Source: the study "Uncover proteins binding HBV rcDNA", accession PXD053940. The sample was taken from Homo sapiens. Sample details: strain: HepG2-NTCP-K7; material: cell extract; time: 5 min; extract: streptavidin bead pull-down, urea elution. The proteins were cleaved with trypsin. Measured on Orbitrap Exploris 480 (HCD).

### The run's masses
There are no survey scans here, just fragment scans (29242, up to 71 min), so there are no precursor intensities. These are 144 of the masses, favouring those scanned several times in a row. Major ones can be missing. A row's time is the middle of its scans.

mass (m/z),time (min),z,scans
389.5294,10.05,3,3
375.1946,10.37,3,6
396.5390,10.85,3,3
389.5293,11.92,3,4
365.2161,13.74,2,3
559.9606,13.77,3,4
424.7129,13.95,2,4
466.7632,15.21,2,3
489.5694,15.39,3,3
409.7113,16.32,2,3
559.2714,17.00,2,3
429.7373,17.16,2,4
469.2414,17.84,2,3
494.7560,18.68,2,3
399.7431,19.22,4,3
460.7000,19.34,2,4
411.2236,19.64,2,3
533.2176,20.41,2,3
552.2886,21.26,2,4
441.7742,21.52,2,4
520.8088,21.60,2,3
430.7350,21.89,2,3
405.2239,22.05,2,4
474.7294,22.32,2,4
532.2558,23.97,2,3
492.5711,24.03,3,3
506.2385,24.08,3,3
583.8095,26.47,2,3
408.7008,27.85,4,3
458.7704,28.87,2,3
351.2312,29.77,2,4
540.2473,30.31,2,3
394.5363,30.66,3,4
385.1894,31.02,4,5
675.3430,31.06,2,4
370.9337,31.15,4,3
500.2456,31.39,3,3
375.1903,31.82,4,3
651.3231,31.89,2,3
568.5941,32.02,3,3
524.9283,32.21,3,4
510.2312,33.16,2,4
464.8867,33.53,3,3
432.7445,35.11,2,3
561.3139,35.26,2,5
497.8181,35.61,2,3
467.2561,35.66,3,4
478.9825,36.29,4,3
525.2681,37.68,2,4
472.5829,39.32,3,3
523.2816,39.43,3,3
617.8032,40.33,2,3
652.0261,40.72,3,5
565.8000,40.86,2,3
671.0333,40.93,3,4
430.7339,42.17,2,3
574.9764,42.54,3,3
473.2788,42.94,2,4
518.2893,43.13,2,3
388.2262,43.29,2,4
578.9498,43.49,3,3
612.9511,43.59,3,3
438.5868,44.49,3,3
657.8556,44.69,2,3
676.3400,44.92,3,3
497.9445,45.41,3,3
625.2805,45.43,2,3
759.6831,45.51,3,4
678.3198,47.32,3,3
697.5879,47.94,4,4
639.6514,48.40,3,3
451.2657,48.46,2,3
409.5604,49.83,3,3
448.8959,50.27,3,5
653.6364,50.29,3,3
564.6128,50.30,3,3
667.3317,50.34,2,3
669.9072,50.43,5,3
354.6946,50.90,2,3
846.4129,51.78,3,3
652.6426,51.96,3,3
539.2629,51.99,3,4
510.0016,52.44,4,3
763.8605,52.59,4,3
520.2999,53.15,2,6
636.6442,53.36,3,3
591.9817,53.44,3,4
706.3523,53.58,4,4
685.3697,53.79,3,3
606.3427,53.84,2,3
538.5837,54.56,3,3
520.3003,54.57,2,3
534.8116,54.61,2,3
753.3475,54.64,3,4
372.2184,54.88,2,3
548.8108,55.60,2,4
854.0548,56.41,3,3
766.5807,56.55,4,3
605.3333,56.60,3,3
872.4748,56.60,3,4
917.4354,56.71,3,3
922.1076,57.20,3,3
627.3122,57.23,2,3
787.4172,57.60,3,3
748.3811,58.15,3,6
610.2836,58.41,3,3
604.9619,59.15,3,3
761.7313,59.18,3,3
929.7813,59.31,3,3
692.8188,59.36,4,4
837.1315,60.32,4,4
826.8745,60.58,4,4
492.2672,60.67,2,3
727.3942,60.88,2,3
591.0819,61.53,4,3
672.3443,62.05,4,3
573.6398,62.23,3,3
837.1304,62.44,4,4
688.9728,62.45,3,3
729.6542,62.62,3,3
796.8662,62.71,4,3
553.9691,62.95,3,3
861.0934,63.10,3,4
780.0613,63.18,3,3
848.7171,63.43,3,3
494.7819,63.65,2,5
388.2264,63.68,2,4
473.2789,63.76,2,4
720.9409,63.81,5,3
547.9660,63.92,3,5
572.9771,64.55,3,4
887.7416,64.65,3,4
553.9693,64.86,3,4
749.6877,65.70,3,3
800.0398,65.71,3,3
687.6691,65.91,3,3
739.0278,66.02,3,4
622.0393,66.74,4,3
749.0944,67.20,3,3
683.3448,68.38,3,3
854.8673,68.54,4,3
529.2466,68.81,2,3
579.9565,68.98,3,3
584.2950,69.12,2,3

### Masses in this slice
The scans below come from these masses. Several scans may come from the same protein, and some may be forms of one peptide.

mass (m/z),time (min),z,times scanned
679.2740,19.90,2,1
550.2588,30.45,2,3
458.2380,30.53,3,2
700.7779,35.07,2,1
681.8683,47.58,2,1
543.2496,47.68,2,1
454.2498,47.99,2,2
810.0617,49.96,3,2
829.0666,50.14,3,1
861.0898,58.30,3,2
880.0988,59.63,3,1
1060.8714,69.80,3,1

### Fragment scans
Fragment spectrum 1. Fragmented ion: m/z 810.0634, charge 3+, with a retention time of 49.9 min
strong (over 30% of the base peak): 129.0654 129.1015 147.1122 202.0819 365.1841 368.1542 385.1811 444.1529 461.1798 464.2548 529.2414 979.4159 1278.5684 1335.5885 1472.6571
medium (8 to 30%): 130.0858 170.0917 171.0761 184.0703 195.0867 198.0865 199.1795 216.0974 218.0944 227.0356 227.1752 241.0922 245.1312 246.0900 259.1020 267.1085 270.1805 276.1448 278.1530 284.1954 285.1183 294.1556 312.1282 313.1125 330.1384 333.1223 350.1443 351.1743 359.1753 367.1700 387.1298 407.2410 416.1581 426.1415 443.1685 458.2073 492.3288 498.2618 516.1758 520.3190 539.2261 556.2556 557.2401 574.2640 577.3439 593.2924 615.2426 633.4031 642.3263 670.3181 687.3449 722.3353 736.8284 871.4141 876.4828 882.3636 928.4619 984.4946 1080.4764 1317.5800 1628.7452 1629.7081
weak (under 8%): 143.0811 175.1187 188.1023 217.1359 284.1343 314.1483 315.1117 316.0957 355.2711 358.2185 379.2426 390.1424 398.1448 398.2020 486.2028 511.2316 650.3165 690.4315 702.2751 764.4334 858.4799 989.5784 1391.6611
Identified fragments: 147.1122 y1+ +K, 278.1530 y2+ +M, 365.1841 y3+ +S, 464.2548 y4+ +V, 593.2924 y5+ +E, 722.3353 y6+ +E, 882.3636 y7+ +C(+57.02), 979.4159 y8+ +P, 1080.4764 y9+ +T, 1278.5684 y11+ +PT, 1335.5885 y12+ +G, 1472.6571 y13+ +H, 736.8284 y13++, 1628.7452 y15+ +GV, 871.4141 y16++ +I, 984.4946 y18++ +LL, 129.0654 b2+ +AG, 216.0974 b3+ +S, 330.1384 b4+ +N, 461.1798 b5+ +M, 574.2640 b6+ +L, 687.3449 b7+ +L, 129.1015 y1-H2O+, 130.0858 y1-NH3+, 1317.5800 y12-H2O+, 198.0865 b3-H2O+, 312.1282 b4-H2O+, 313.1125 b4-NH3+, 443.1685 b5-H2O+, 444.1529 b5-NH3+, 556.2556 b6-H2O+, 557.2401 b6-NH3+, 670.3181 b7-NH3+, 188.1023 a3+, 184.0703 internal SN-H2O, 195.0867 internal HG, 199.1795 internal LL-CO, 202.0819 internal SN, 217.1359 internal ML-CO, 218.0944 internal NM-CO, 227.1752 internal LL, 241.0922 internal GSN-H2O, 245.1312 internal ML, 246.0900 internal NM, 259.1020 internal GSN, 270.1805 internal IGV, 284.1954 internal LIG, 294.1556 internal GVH, 315.1117 internal SNM-H2O, 333.1223 internal SNM, 351.1743 internal GVHG, 359.1753 internal NML, 387.1298 internal PC(+57.02)E, 390.1424 internal GSNM, 407.2410 internal IGVH, 516.1758 internal PC(+57.02)EE, 615.2426 internal PC(+57.02)EEV, 702.2751 internal PC(+57.02)EEVS
Putative IDs:
#1 AGSNMLLIGVHGPTTPC(+57.02)EEVSMK [0.99]

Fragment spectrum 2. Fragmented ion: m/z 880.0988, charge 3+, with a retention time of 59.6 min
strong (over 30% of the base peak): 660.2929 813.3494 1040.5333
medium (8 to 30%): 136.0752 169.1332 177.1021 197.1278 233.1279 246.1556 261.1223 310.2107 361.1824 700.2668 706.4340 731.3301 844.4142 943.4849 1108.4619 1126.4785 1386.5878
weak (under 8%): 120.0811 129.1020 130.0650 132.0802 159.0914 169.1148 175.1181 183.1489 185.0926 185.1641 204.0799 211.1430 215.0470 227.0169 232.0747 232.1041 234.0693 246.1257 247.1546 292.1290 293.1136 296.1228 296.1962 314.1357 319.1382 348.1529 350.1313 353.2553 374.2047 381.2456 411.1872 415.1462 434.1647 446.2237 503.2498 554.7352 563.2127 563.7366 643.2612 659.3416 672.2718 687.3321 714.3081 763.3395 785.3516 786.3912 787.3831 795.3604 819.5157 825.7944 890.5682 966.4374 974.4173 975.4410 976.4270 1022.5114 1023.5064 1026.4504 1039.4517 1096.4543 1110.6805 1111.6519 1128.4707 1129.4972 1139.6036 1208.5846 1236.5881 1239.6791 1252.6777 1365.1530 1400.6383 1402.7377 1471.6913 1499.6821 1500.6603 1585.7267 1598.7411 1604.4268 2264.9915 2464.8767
Identified fragments: 175.1181 y1+ +R, 246.1556 y2+ +A, 361.1824 y3+ +D, 660.2929 y6+ +PSD, 731.3301 y7+ +A, 844.4142 y8+ +I, 943.4849 y9+ +V, 1040.5333 y10+ +P, 1139.6036 y11+ +V, 1252.6777 y12+ +L, 319.1382 b2+ +(+57.02)-FN, 434.1647 b3+ +D, 563.2127 b4+ +E, 700.2668 b5+ +H, 813.3494 b6+ +I, 1039.4517 b8+ +PE, 1126.4785 b9+ +S, 563.7366 b9++, 1386.5878 b11+ +PY, 1499.6821 b12+ +L, 1598.7411 b13+ +V, 643.2612 y6-NH3+, 714.3081 y7-NH3+, 1022.5114 y10-H2O+, 1023.5064 y10-NH3+, 1208.5846 y22-H2O++, 1108.4619 b9-H2O+, 554.7352 b9-H2O++, 177.1021 a1+, 672.2718 a5+, 785.3516 a6+, 1471.6913 a12+, 169.1332 internal VP-CO, 183.1489 internal IP-CO, 185.0926 internal SP, 197.1278 internal VP, 211.1430 internal IP, 233.1279 internal PY-CO, 261.1223 internal PY, 296.1228 internal PES-H2O, 296.1962 internal VPV, 310.2107 internal LVP, 314.1357 internal PES, 348.1529 internal SPY, 374.2047 internal PYL, 381.2456 internal PVIA, 411.1872 internal PESP, 415.1462 internal PSDD, 687.3321 internal PESPYL, 120.0811 Imm-F, 136.0752 Imm-Y
Putative IDs:
#1 (+57.02)-FNDEHIPESPYLVPVIAPSDDAR [0.70]

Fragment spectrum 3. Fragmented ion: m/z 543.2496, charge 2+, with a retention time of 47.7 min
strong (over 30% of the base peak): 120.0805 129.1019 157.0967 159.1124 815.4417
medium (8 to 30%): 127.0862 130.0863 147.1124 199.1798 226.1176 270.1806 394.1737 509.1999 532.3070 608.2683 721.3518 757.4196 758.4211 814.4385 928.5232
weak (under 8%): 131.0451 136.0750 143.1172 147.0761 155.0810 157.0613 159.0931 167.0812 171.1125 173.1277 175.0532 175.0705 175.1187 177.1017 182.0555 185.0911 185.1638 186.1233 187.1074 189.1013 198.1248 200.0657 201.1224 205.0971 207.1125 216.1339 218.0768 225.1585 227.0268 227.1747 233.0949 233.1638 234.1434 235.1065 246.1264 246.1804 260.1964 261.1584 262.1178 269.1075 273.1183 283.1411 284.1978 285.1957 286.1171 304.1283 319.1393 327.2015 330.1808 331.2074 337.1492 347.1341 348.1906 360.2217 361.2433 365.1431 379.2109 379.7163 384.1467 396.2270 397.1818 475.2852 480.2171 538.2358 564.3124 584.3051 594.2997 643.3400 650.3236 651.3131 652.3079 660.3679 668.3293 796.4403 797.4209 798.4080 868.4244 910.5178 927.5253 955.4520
Identified fragments: 147.1124 y1+ +K, 234.1434 y2+ +S, 394.1737 y3+ +C(+57.02), 509.1999 y4+ +D, 608.2683 y5+ +V, 721.3518 y6+ +L, 868.4244 y7+ +F, 955.4520 y8+ +S, 131.0451 b1+ +(+43.01)-S, 218.0768 b2+ +S, 365.1431 b3+ +F, 129.1019 y1-H2O+, 130.0863 y1-NH3+, 216.1339 y2-H2O+, 200.0657 b2-H2O+, 347.1341 b3-H2O+, 337.1492 a3+, 330.1808 internal SFL-H2O, 348.1906 internal SFL, 120.0805 Imm-F
Putative IDs:
#1 (+43.01)-SSFLVDC(+57.02)SK [0.85]

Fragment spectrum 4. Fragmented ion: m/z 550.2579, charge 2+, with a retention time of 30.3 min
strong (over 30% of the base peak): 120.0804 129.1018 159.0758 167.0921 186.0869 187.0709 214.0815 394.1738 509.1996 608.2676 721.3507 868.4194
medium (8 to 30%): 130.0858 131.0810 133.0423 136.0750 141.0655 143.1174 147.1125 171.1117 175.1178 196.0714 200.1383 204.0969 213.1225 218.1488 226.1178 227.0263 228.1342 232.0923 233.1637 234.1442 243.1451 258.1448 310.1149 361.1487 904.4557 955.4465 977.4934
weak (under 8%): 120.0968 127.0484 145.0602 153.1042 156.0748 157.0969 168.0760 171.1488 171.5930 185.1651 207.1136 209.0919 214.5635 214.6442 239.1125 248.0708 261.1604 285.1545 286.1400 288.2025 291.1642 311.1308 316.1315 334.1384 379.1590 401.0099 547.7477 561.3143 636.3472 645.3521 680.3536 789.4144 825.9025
Compared with scan 3, this peptide measures about 14.02 Da heavier. The peaks in common include scan 3's y1+, y2+, y3+, y4+, y5+, y6+, y7+ and y8+. Moved by the same mass: scan 3's b1+ to 145.0602, b2+ to 232.0923, b3+ to 379.1590.
Identified fragments: 147.1125 y1+ +K, 234.1442 y2+ +S, 394.1738 y3+ +C(+57.02), 509.1996 y4+ +D, 608.2676 y5+ +V, 721.3507 y6+ +L, 868.4194 y7+ +F, 955.4465 y8+ +S, 145.0602 b1+ +(+57.02)-S, 232.0923 b2+ +S, 379.1590 b3+ +F, 129.1018 y1-H2O+, 130.0858 y1-NH3+, 214.0815 b2-H2O+, 361.1487 b3-H2O+, 204.0969 a2+, 233.1637 internal FL-CO, 248.0708 internal C(+57.02)S, 261.1604 internal FL, 120.0804 Imm-F, 133.0423 Imm-C(cam)
Putative IDs:
#1 (+57.02)-SSFLVDC(+57.02)SK [0.85]

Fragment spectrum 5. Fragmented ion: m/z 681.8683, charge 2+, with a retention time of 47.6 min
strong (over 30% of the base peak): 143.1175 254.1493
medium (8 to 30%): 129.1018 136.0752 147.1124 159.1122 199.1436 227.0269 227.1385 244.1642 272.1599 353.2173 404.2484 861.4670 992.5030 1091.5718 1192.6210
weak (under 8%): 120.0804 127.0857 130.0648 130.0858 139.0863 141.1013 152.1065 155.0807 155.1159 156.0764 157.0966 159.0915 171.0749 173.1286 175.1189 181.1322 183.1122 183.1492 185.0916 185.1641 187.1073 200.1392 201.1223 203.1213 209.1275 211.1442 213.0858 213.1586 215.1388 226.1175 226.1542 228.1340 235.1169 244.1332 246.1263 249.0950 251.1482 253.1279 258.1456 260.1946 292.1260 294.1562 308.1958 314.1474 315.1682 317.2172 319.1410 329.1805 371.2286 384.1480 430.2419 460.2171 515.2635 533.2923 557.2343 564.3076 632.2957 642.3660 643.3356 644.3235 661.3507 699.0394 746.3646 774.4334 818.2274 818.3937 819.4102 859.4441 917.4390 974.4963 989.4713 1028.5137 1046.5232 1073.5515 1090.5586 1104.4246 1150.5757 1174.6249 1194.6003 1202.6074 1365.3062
Identified fragments: 147.1124 y1+ +K, 260.1946 y2+ +L, 317.2172 y3+ +G, 404.2484 y4+ +S, 533.2923 y5+ +E, 661.3507 y6+ +Q, 774.4334 y7+ +L, 861.4670 y8+ +S, 992.5030 y9+ +M, 1091.5718 y10+ +V, 1192.6210 y11+ +T, 272.1599 b2+ +(+57.02)-LT, 371.2286 b3+ +V, 1046.5232 b9+, 129.1018 y1-H2O+, 130.0858 y1-NH3+, 643.3356 y6-H2O+, 644.3235 y6-NH3+, 974.4963 y9-H2O+, 1073.5515 y10-H2O+, 254.1493 b2-H2O+, 353.2173 b3-H2O+, 1028.5137 b9-H2O+, 143.1175 a1+, 244.1642 a2+, 173.1286 internal TV-CO, 183.1122 internal TV-H2O, 201.1223 internal TV, 258.1456 internal SGL, 329.1805 internal SLQ
Putative IDs:
#1 (+57.02)-LTVMSLQESGLK [0.75]

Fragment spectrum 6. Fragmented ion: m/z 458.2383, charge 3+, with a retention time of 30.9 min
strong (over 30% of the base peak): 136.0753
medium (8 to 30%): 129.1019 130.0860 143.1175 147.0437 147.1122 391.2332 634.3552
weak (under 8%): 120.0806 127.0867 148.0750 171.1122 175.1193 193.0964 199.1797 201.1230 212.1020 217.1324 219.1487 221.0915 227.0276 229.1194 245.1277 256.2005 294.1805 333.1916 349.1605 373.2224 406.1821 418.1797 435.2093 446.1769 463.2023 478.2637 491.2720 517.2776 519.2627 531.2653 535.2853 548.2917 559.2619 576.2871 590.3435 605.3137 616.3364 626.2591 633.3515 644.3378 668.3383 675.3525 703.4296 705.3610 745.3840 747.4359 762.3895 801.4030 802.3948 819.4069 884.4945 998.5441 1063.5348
Identified fragments: 147.1122 y1+ +K, 294.1805 y2+ +F, 391.2332 y3+ +P, 478.2637 y4+ +S, 535.2853 y5+ +G, 634.3552 y6+ +V, 747.4359 y7+ +I, 884.4945 y8+ +H, 998.5441 y9+ +N, 548.2917 y10++ +P, 605.3137 y12++ +GG, 221.0915 b2+ +YG, 626.2591 b6+, 129.1019 y1-H2O+, 130.0860 y1-NH3+, 373.2224 y3-H2O+, 517.2776 y5-H2O+, 616.3364 y6-H2O+, 531.2653 b11-H2O++, 193.0964 a2+, 212.1020 internal PN, 217.1324 internal PF-CO, 245.1277 internal PF, 349.1605 internal PNH, 406.1821 internal GPNH, 120.0806 Imm-F, 136.0753 Imm-Y
Putative IDs:
#1 YGGPNHIVGSPFK [0.99]

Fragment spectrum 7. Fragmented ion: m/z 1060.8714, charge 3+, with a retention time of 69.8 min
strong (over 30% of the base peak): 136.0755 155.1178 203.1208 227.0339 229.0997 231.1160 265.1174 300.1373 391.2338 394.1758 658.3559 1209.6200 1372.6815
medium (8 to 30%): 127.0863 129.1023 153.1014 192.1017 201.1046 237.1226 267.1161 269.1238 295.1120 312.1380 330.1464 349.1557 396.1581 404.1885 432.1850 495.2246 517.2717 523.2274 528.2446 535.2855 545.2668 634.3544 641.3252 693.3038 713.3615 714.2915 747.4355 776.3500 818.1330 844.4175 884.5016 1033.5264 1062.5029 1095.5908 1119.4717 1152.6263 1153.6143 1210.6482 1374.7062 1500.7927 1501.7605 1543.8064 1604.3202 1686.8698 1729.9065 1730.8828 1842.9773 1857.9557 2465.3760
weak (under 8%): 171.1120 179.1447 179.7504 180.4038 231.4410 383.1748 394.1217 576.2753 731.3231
Against scan 6, the neutral mass is about 1807.90 Da heavier. The peaks in common include scan 6's y3+, y5+, y6+, y7+ and y8+.
Identified fragments: 391.2338 y3+ +PFK, 535.2855 y5+ +GS, 634.3544 y6+ +V, 747.4355 y7+ +I, 884.5016 y8+ +H, 1095.5908 y10+ +PN, 1152.6263 y11+ +G, 1209.6200 y12+ +G, 1372.6815 y13+ +Y, 1543.8064 y14+ +K(+43.01), 1729.9065 y16+ +SV, 1842.9773 y17+ +I, 231.1160 b2+ +VM, 394.1758 b3+ +Y, 495.2246 b4+ +T, 129.1023 y1-H2O+, 517.2717 y5-H2O+, 776.3500 b7-H2O+, 203.1208 a2+, 201.1046 internal PM-CO, 229.0997 internal PM, 237.1226 internal YT-CO, 265.1174 internal YT, 267.1161 internal MY-CO, 269.1238 internal PGN, 295.1120 internal MY, 300.1373 internal PMA, 312.1380 internal TPM-H2O, 330.1464 internal TPM, 396.1581 internal MYT, 432.1850 internal PGNY, 545.2668 internal PGNYL, 658.3559 internal PGNYLI, 136.0755 Imm-Y
Putative IDs:
#1 VMYTPMAPGNYLISVK(+43.01)YGGPNHIVGSPFK [0.75]

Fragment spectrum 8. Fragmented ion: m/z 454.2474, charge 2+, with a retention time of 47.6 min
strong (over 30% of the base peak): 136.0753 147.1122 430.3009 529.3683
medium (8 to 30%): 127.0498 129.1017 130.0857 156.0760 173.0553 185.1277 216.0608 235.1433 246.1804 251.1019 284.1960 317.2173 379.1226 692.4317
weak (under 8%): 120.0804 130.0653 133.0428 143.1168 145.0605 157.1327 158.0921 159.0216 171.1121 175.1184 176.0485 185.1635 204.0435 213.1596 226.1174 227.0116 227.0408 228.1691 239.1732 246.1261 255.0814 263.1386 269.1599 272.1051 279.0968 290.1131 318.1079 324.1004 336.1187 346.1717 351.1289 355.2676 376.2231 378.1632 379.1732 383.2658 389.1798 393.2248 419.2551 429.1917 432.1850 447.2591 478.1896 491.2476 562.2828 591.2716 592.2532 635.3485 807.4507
Identified fragments: 147.1122 y1+ +K, 246.1804 y2+ +V, 317.2173 y3+ +A, 430.3009 y4+ +L, 529.3683 y5+ +V, 692.4317 y6+ +Y, 807.4507 y7+ +D, 216.0608 b2+ +(+43.01)-GD, 379.1226 b3+ +Y, 478.1896 b4+ +V, 591.2716 b5+ +L, 129.1017 y1-H2O+, 130.0857 y1-NH3+, 228.1691 y2-H2O+, 351.1289 a3+, 143.1168 internal AV-CO, 157.1327 internal LA-CO, 171.1121 internal AV, 185.1277 internal LA, 185.1635 internal VL-CO, 213.1596 internal VL, 235.1433 internal YV-CO, 251.1019 internal DY-CO, 263.1386 internal YV, 279.0968 internal DY, 284.1960 internal VLA, 376.2231 internal YVL, 378.1632 internal DYV, 383.2658 internal VLAV, 447.2591 internal YVLA, 491.2476 internal DYVL, 136.0753 Imm-Y
Putative IDs:
#1 (+43.01)-GDYVLAVK [0.85]

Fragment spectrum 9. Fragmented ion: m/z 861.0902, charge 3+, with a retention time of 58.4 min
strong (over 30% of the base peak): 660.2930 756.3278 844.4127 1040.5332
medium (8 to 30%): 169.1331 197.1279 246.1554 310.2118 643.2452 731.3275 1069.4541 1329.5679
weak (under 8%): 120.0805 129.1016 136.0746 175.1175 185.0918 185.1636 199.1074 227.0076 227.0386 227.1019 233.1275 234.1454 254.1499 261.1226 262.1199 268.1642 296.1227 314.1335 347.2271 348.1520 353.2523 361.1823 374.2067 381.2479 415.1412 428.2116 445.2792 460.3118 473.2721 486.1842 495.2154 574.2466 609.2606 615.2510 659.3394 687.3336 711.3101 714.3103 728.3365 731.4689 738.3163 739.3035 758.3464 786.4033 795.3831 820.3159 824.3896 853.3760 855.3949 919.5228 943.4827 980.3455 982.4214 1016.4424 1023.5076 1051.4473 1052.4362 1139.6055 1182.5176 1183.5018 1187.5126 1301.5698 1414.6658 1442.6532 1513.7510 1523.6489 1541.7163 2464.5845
Identified fragments: 175.1175 y1+ +R, 246.1554 y2+ +A, 361.1823 y3+ +D, 660.2930 y6+ +PSD, 731.3275 y7+ +A, 844.4127 y8+ +I, 943.4827 y9+ +V, 1040.5332 y10+ +P, 1139.6055 y11+ +V, 262.1199 b2+ +FN, 643.2452 b5+ +DEH, 756.3278 b6+ +I, 853.3760 b7+ +P, 982.4214 b8+ +E, 1069.4541 b9+ +S, 1329.5679 b11+ +PY, 1442.6532 b12+ +L, 1541.7163 b13+ +V, 1023.5076 y10-NH3+, 738.3163 b6-H2O+, 739.3035 b6-NH3+, 1051.4473 b9-H2O+, 1052.4362 b9-NH3+, 615.2510 a5+, 728.3365 a6+, 1301.5698 a11+, 1414.6658 a12+, 169.1331 internal VP-CO, 185.0918 internal SP, 197.1279 internal VP, 199.1074 internal PE-CO, 227.1019 internal PE, 233.1275 internal PY-CO, 261.1226 internal PY, 296.1227 internal PES-H2O, 310.2118 internal LVP, 314.1335 internal PES, 348.1520 internal SPY, 374.2067 internal PYL, 381.2479 internal PVIA, 415.1412 internal PSDD, 473.2721 internal PYLV, 486.1842 internal PSDDA, 495.2154 internal DEHI, 574.2466 internal PESPY, 687.3336 internal PESPYL, 120.0805 Imm-F, 136.0746 Imm-Y
Putative IDs:
#1 FNDEHIPESPYLVPVIAPSDDAR [0.99]
Likely co-fragmented peptide: KEAESC(+57.02)DC(+57.02)LQGFQLTHSLGGGTGSGMGTLLISK, charge 4, m/z 860.66; its peaks: 234.1454 y2+, 347.2271 y3+, 460.3118 y4+, 820.3159 b7+, 919.5228 y9+, 980.3455 b8+

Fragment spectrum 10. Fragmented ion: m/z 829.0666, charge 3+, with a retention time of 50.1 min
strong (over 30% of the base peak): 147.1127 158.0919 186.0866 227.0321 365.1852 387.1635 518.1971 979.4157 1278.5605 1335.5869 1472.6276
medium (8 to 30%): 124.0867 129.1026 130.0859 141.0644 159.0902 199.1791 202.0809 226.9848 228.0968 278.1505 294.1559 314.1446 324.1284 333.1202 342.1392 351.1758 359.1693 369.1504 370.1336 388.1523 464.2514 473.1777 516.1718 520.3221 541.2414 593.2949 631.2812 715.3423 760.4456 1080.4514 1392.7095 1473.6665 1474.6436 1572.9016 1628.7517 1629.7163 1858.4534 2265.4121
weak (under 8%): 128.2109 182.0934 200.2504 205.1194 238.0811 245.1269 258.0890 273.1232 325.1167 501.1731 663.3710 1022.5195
Relative to scan 1, this peptide measures about 57.01 Da heavier. Recurring here: that scan's y3+, y4+, y5+, y8+, y11+, y12+, y13+ and y15+. Shifted by that mass: scan 1's b5+ to 518.1971, b6+ to 631.2812.
Identified fragments: 147.1127 y1+ +K, 278.1505 y2+ +M, 365.1852 y3+ +S, 464.2514 y4+ +V, 593.2949 y5+ +E, 979.4157 y8+ +PC(+57.02)E, 1080.4514 y9+ +T, 1278.5605 y11+ +PT, 1335.5869 y12+ +G, 1472.6276 y13+ +H, 1628.7517 y15+ +GV, 186.0866 b2+ +(+57.02)-AG, 273.1232 b3+ +S, 387.1635 b4+ +N, 518.1971 b5+ +M, 631.2812 b6+ +L, 129.1026 y1-H2O+, 130.0859 y1-NH3+, 369.1504 b4-H2O+, 370.1336 b4-NH3+, 501.1731 b5-NH3+, 158.0919 a2+, 245.1269 a3+, 202.0809 internal SN, 258.0890 internal PC(+57.02), 294.1559 internal GVH, 333.1202 internal SNM, 351.1758 internal GVHG, 516.1718 internal PC(+57.02)EE
Putative IDs:
#1 (+57.02)-AGSNMLLIGVHGPTTPC(+57.02)EEVSMK [0.70]

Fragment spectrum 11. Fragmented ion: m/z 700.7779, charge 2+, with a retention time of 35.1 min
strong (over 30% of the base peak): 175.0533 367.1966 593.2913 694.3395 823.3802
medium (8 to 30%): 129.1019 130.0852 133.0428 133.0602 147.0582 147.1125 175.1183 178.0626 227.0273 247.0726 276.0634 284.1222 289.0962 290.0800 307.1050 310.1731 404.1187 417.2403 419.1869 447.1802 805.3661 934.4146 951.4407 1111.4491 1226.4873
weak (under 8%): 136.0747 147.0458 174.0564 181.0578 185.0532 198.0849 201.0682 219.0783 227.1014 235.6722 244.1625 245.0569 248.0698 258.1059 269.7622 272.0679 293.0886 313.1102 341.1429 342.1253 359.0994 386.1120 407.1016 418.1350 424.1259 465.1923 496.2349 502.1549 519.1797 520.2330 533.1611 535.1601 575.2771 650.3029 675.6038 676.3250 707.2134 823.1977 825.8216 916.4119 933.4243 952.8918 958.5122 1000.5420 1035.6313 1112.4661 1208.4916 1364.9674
Identified fragments: 147.1125 y1+ +K, 310.1731 y2+ +Y, 367.1966 y3+ +G, 496.2349 y4+ +E, 593.2913 y5+ +P, 694.3395 y6+ +T, 823.3802 y7+ +E, 951.4407 y8+ +Q, 1226.4873 y10+ +DC(+57.02), 175.0533 b1+ +(+43.01)-M, 290.0800 b2+ +D, 707.2134 b5+ +C(+57.02)QE, 129.1019 y1-H2O+, 130.0852 y1-NH3+, 575.2771 y5-H2O+, 676.3250 y6-H2O+, 805.3661 y7-H2O+, 933.4243 y8-H2O+, 934.4146 y8-NH3+, 1208.4916 y10-H2O+, 272.0679 b2-H2O+, 147.0582 a1+, 227.1014 internal PE, 248.0698 internal DC(+57.02)-CO, 258.1059 internal QE, 276.0634 internal DC(+57.02), 284.1222 internal PEG, 289.0962 internal C(+57.02)Q, 418.1350 internal C(+57.02)QE, 533.1611 internal DC(+57.02)QE, 133.0428 Imm-C(cam), 136.0747 Imm-Y
Putative IDs:
#1 (+43.01)-MDC(+57.02)QETPEGYK [0.90]

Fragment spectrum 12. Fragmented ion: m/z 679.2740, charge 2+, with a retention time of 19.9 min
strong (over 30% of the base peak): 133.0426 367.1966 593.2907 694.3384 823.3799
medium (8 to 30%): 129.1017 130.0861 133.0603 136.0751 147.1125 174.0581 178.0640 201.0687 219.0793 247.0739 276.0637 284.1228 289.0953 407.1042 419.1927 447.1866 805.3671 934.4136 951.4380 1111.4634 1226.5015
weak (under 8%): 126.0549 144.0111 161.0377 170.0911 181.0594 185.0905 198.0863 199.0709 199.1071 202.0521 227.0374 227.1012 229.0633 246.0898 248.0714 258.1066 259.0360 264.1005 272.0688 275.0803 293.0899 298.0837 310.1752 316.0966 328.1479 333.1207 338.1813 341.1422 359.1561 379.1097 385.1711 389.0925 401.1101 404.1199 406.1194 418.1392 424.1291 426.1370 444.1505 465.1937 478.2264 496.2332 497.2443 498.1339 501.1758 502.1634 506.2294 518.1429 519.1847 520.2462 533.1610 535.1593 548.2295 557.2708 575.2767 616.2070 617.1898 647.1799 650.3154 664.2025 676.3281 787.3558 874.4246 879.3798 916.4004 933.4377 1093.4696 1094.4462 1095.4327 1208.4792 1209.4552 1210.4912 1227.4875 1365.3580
Compared with scan 11, this peptide measures about 43.01 Da lighter. Recurring here: scan 11's y2+, y3+, y4+, y5+, y6+, y7+, y8+ and y10+. Shifted by that mass: scan 11's b2+ to 247.0739, b5+ to 664.2025.
Identified fragments: 147.1125 y1+ +K, 310.1752 y2+ +Y, 367.1966 y3+ +G, 496.2332 y4+ +E, 593.2907 y5+ +P, 694.3384 y6+ +T, 823.3799 y7+ +E, 951.4380 y8+ +Q, 1111.4634 y9+ +C(+57.02), 1226.5015 y10+ +D, 247.0739 b2+ +MD, 407.1042 b3+ +C(+57.02), 535.1593 b4+ +Q, 664.2025 b5+ +E, 129.1017 y1-H2O+, 130.0861 y1-NH3+, 478.2264 y4-H2O+, 575.2767 y5-H2O+, 676.3281 y6-H2O+, 805.3671 y7-H2O+, 934.4136 y8-NH3+, 1094.4462 y9-NH3+, 1208.4792 y10-H2O+, 229.0633 b2-H2O+, 389.0925 b3-H2O+, 647.1799 b5-NH3+, 219.0793 a2+, 379.1097 a3+, 199.1071 internal TP, 227.1012 internal PE, 248.0714 internal DC(+57.02)-CO, 258.1066 internal QE, 276.0637 internal DC(+57.02), 284.1228 internal PEG, 289.0953 internal C(+57.02)Q, 328.1479 internal ETP, 341.1422 internal QET-H2O, 359.1561 internal QET, 385.1711 internal TPEG, 404.1199 internal DC(+57.02)Q, 418.1392 internal C(+57.02)QE, 447.1866 internal PEGY, 519.1847 internal C(+57.02)QET, 533.1610 internal DC(+57.02)QE, 133.0426 Imm-C(cam), 136.0751 Imm-Y
Putative IDs:
#1 MDC(+57.02)QETPEGYK [0.99]

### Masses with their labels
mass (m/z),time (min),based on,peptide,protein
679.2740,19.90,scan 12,MDC(+57.02)QETPEGYK,FLNB
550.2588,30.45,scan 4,(+57.02)-SSFLVDC(+57.02)SK,FLNB
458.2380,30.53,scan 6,YGGPNHIVGSPFK,FLNB
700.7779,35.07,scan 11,(+43.01)-MDC(+57.02)QETPEGYK,FLNB
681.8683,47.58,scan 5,(+57.02)-LTVMSLQESGLK (uncertain),"FLNB, if the peptide is right"
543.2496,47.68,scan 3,(+43.01)-SSFLVDC(+57.02)SK,FLNB
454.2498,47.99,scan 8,(+43.01)-GDYVLAVK,FLNB
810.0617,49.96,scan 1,AGSNMLLIGVHGPTTPC(+57.02)EEVSMK,FLNB
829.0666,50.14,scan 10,(+57.02)-AGSNMLLIGVHGPTTPC(+57.02)EEVSMK (uncertain),"FLNB, if the peptide is right"
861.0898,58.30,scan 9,FNDEHIPESPYLVPVIAPSDDAR,FLNB
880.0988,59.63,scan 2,(+57.02)-FNDEHIPESPYLVPVIAPSDDAR (uncertain),"FLNB, if the peptide is right"
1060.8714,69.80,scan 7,VMYTPMAPGNYLISVK(+43.01)YGGPNHIVGSPFK (uncertain),"FLNB, if the peptide is right"

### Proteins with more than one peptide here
- Scans 1, 3, 4, 6, 8, 9, 11 and 12: 6 peptides of Filamin-B (FLNB, O75369). These scans cover residues 2266-2288, 2429-2439, 2456-2468, 2531-2562 and 2579-2586 of its 2602 residues. Scans 2, 5, 7 and 10 may belong here too.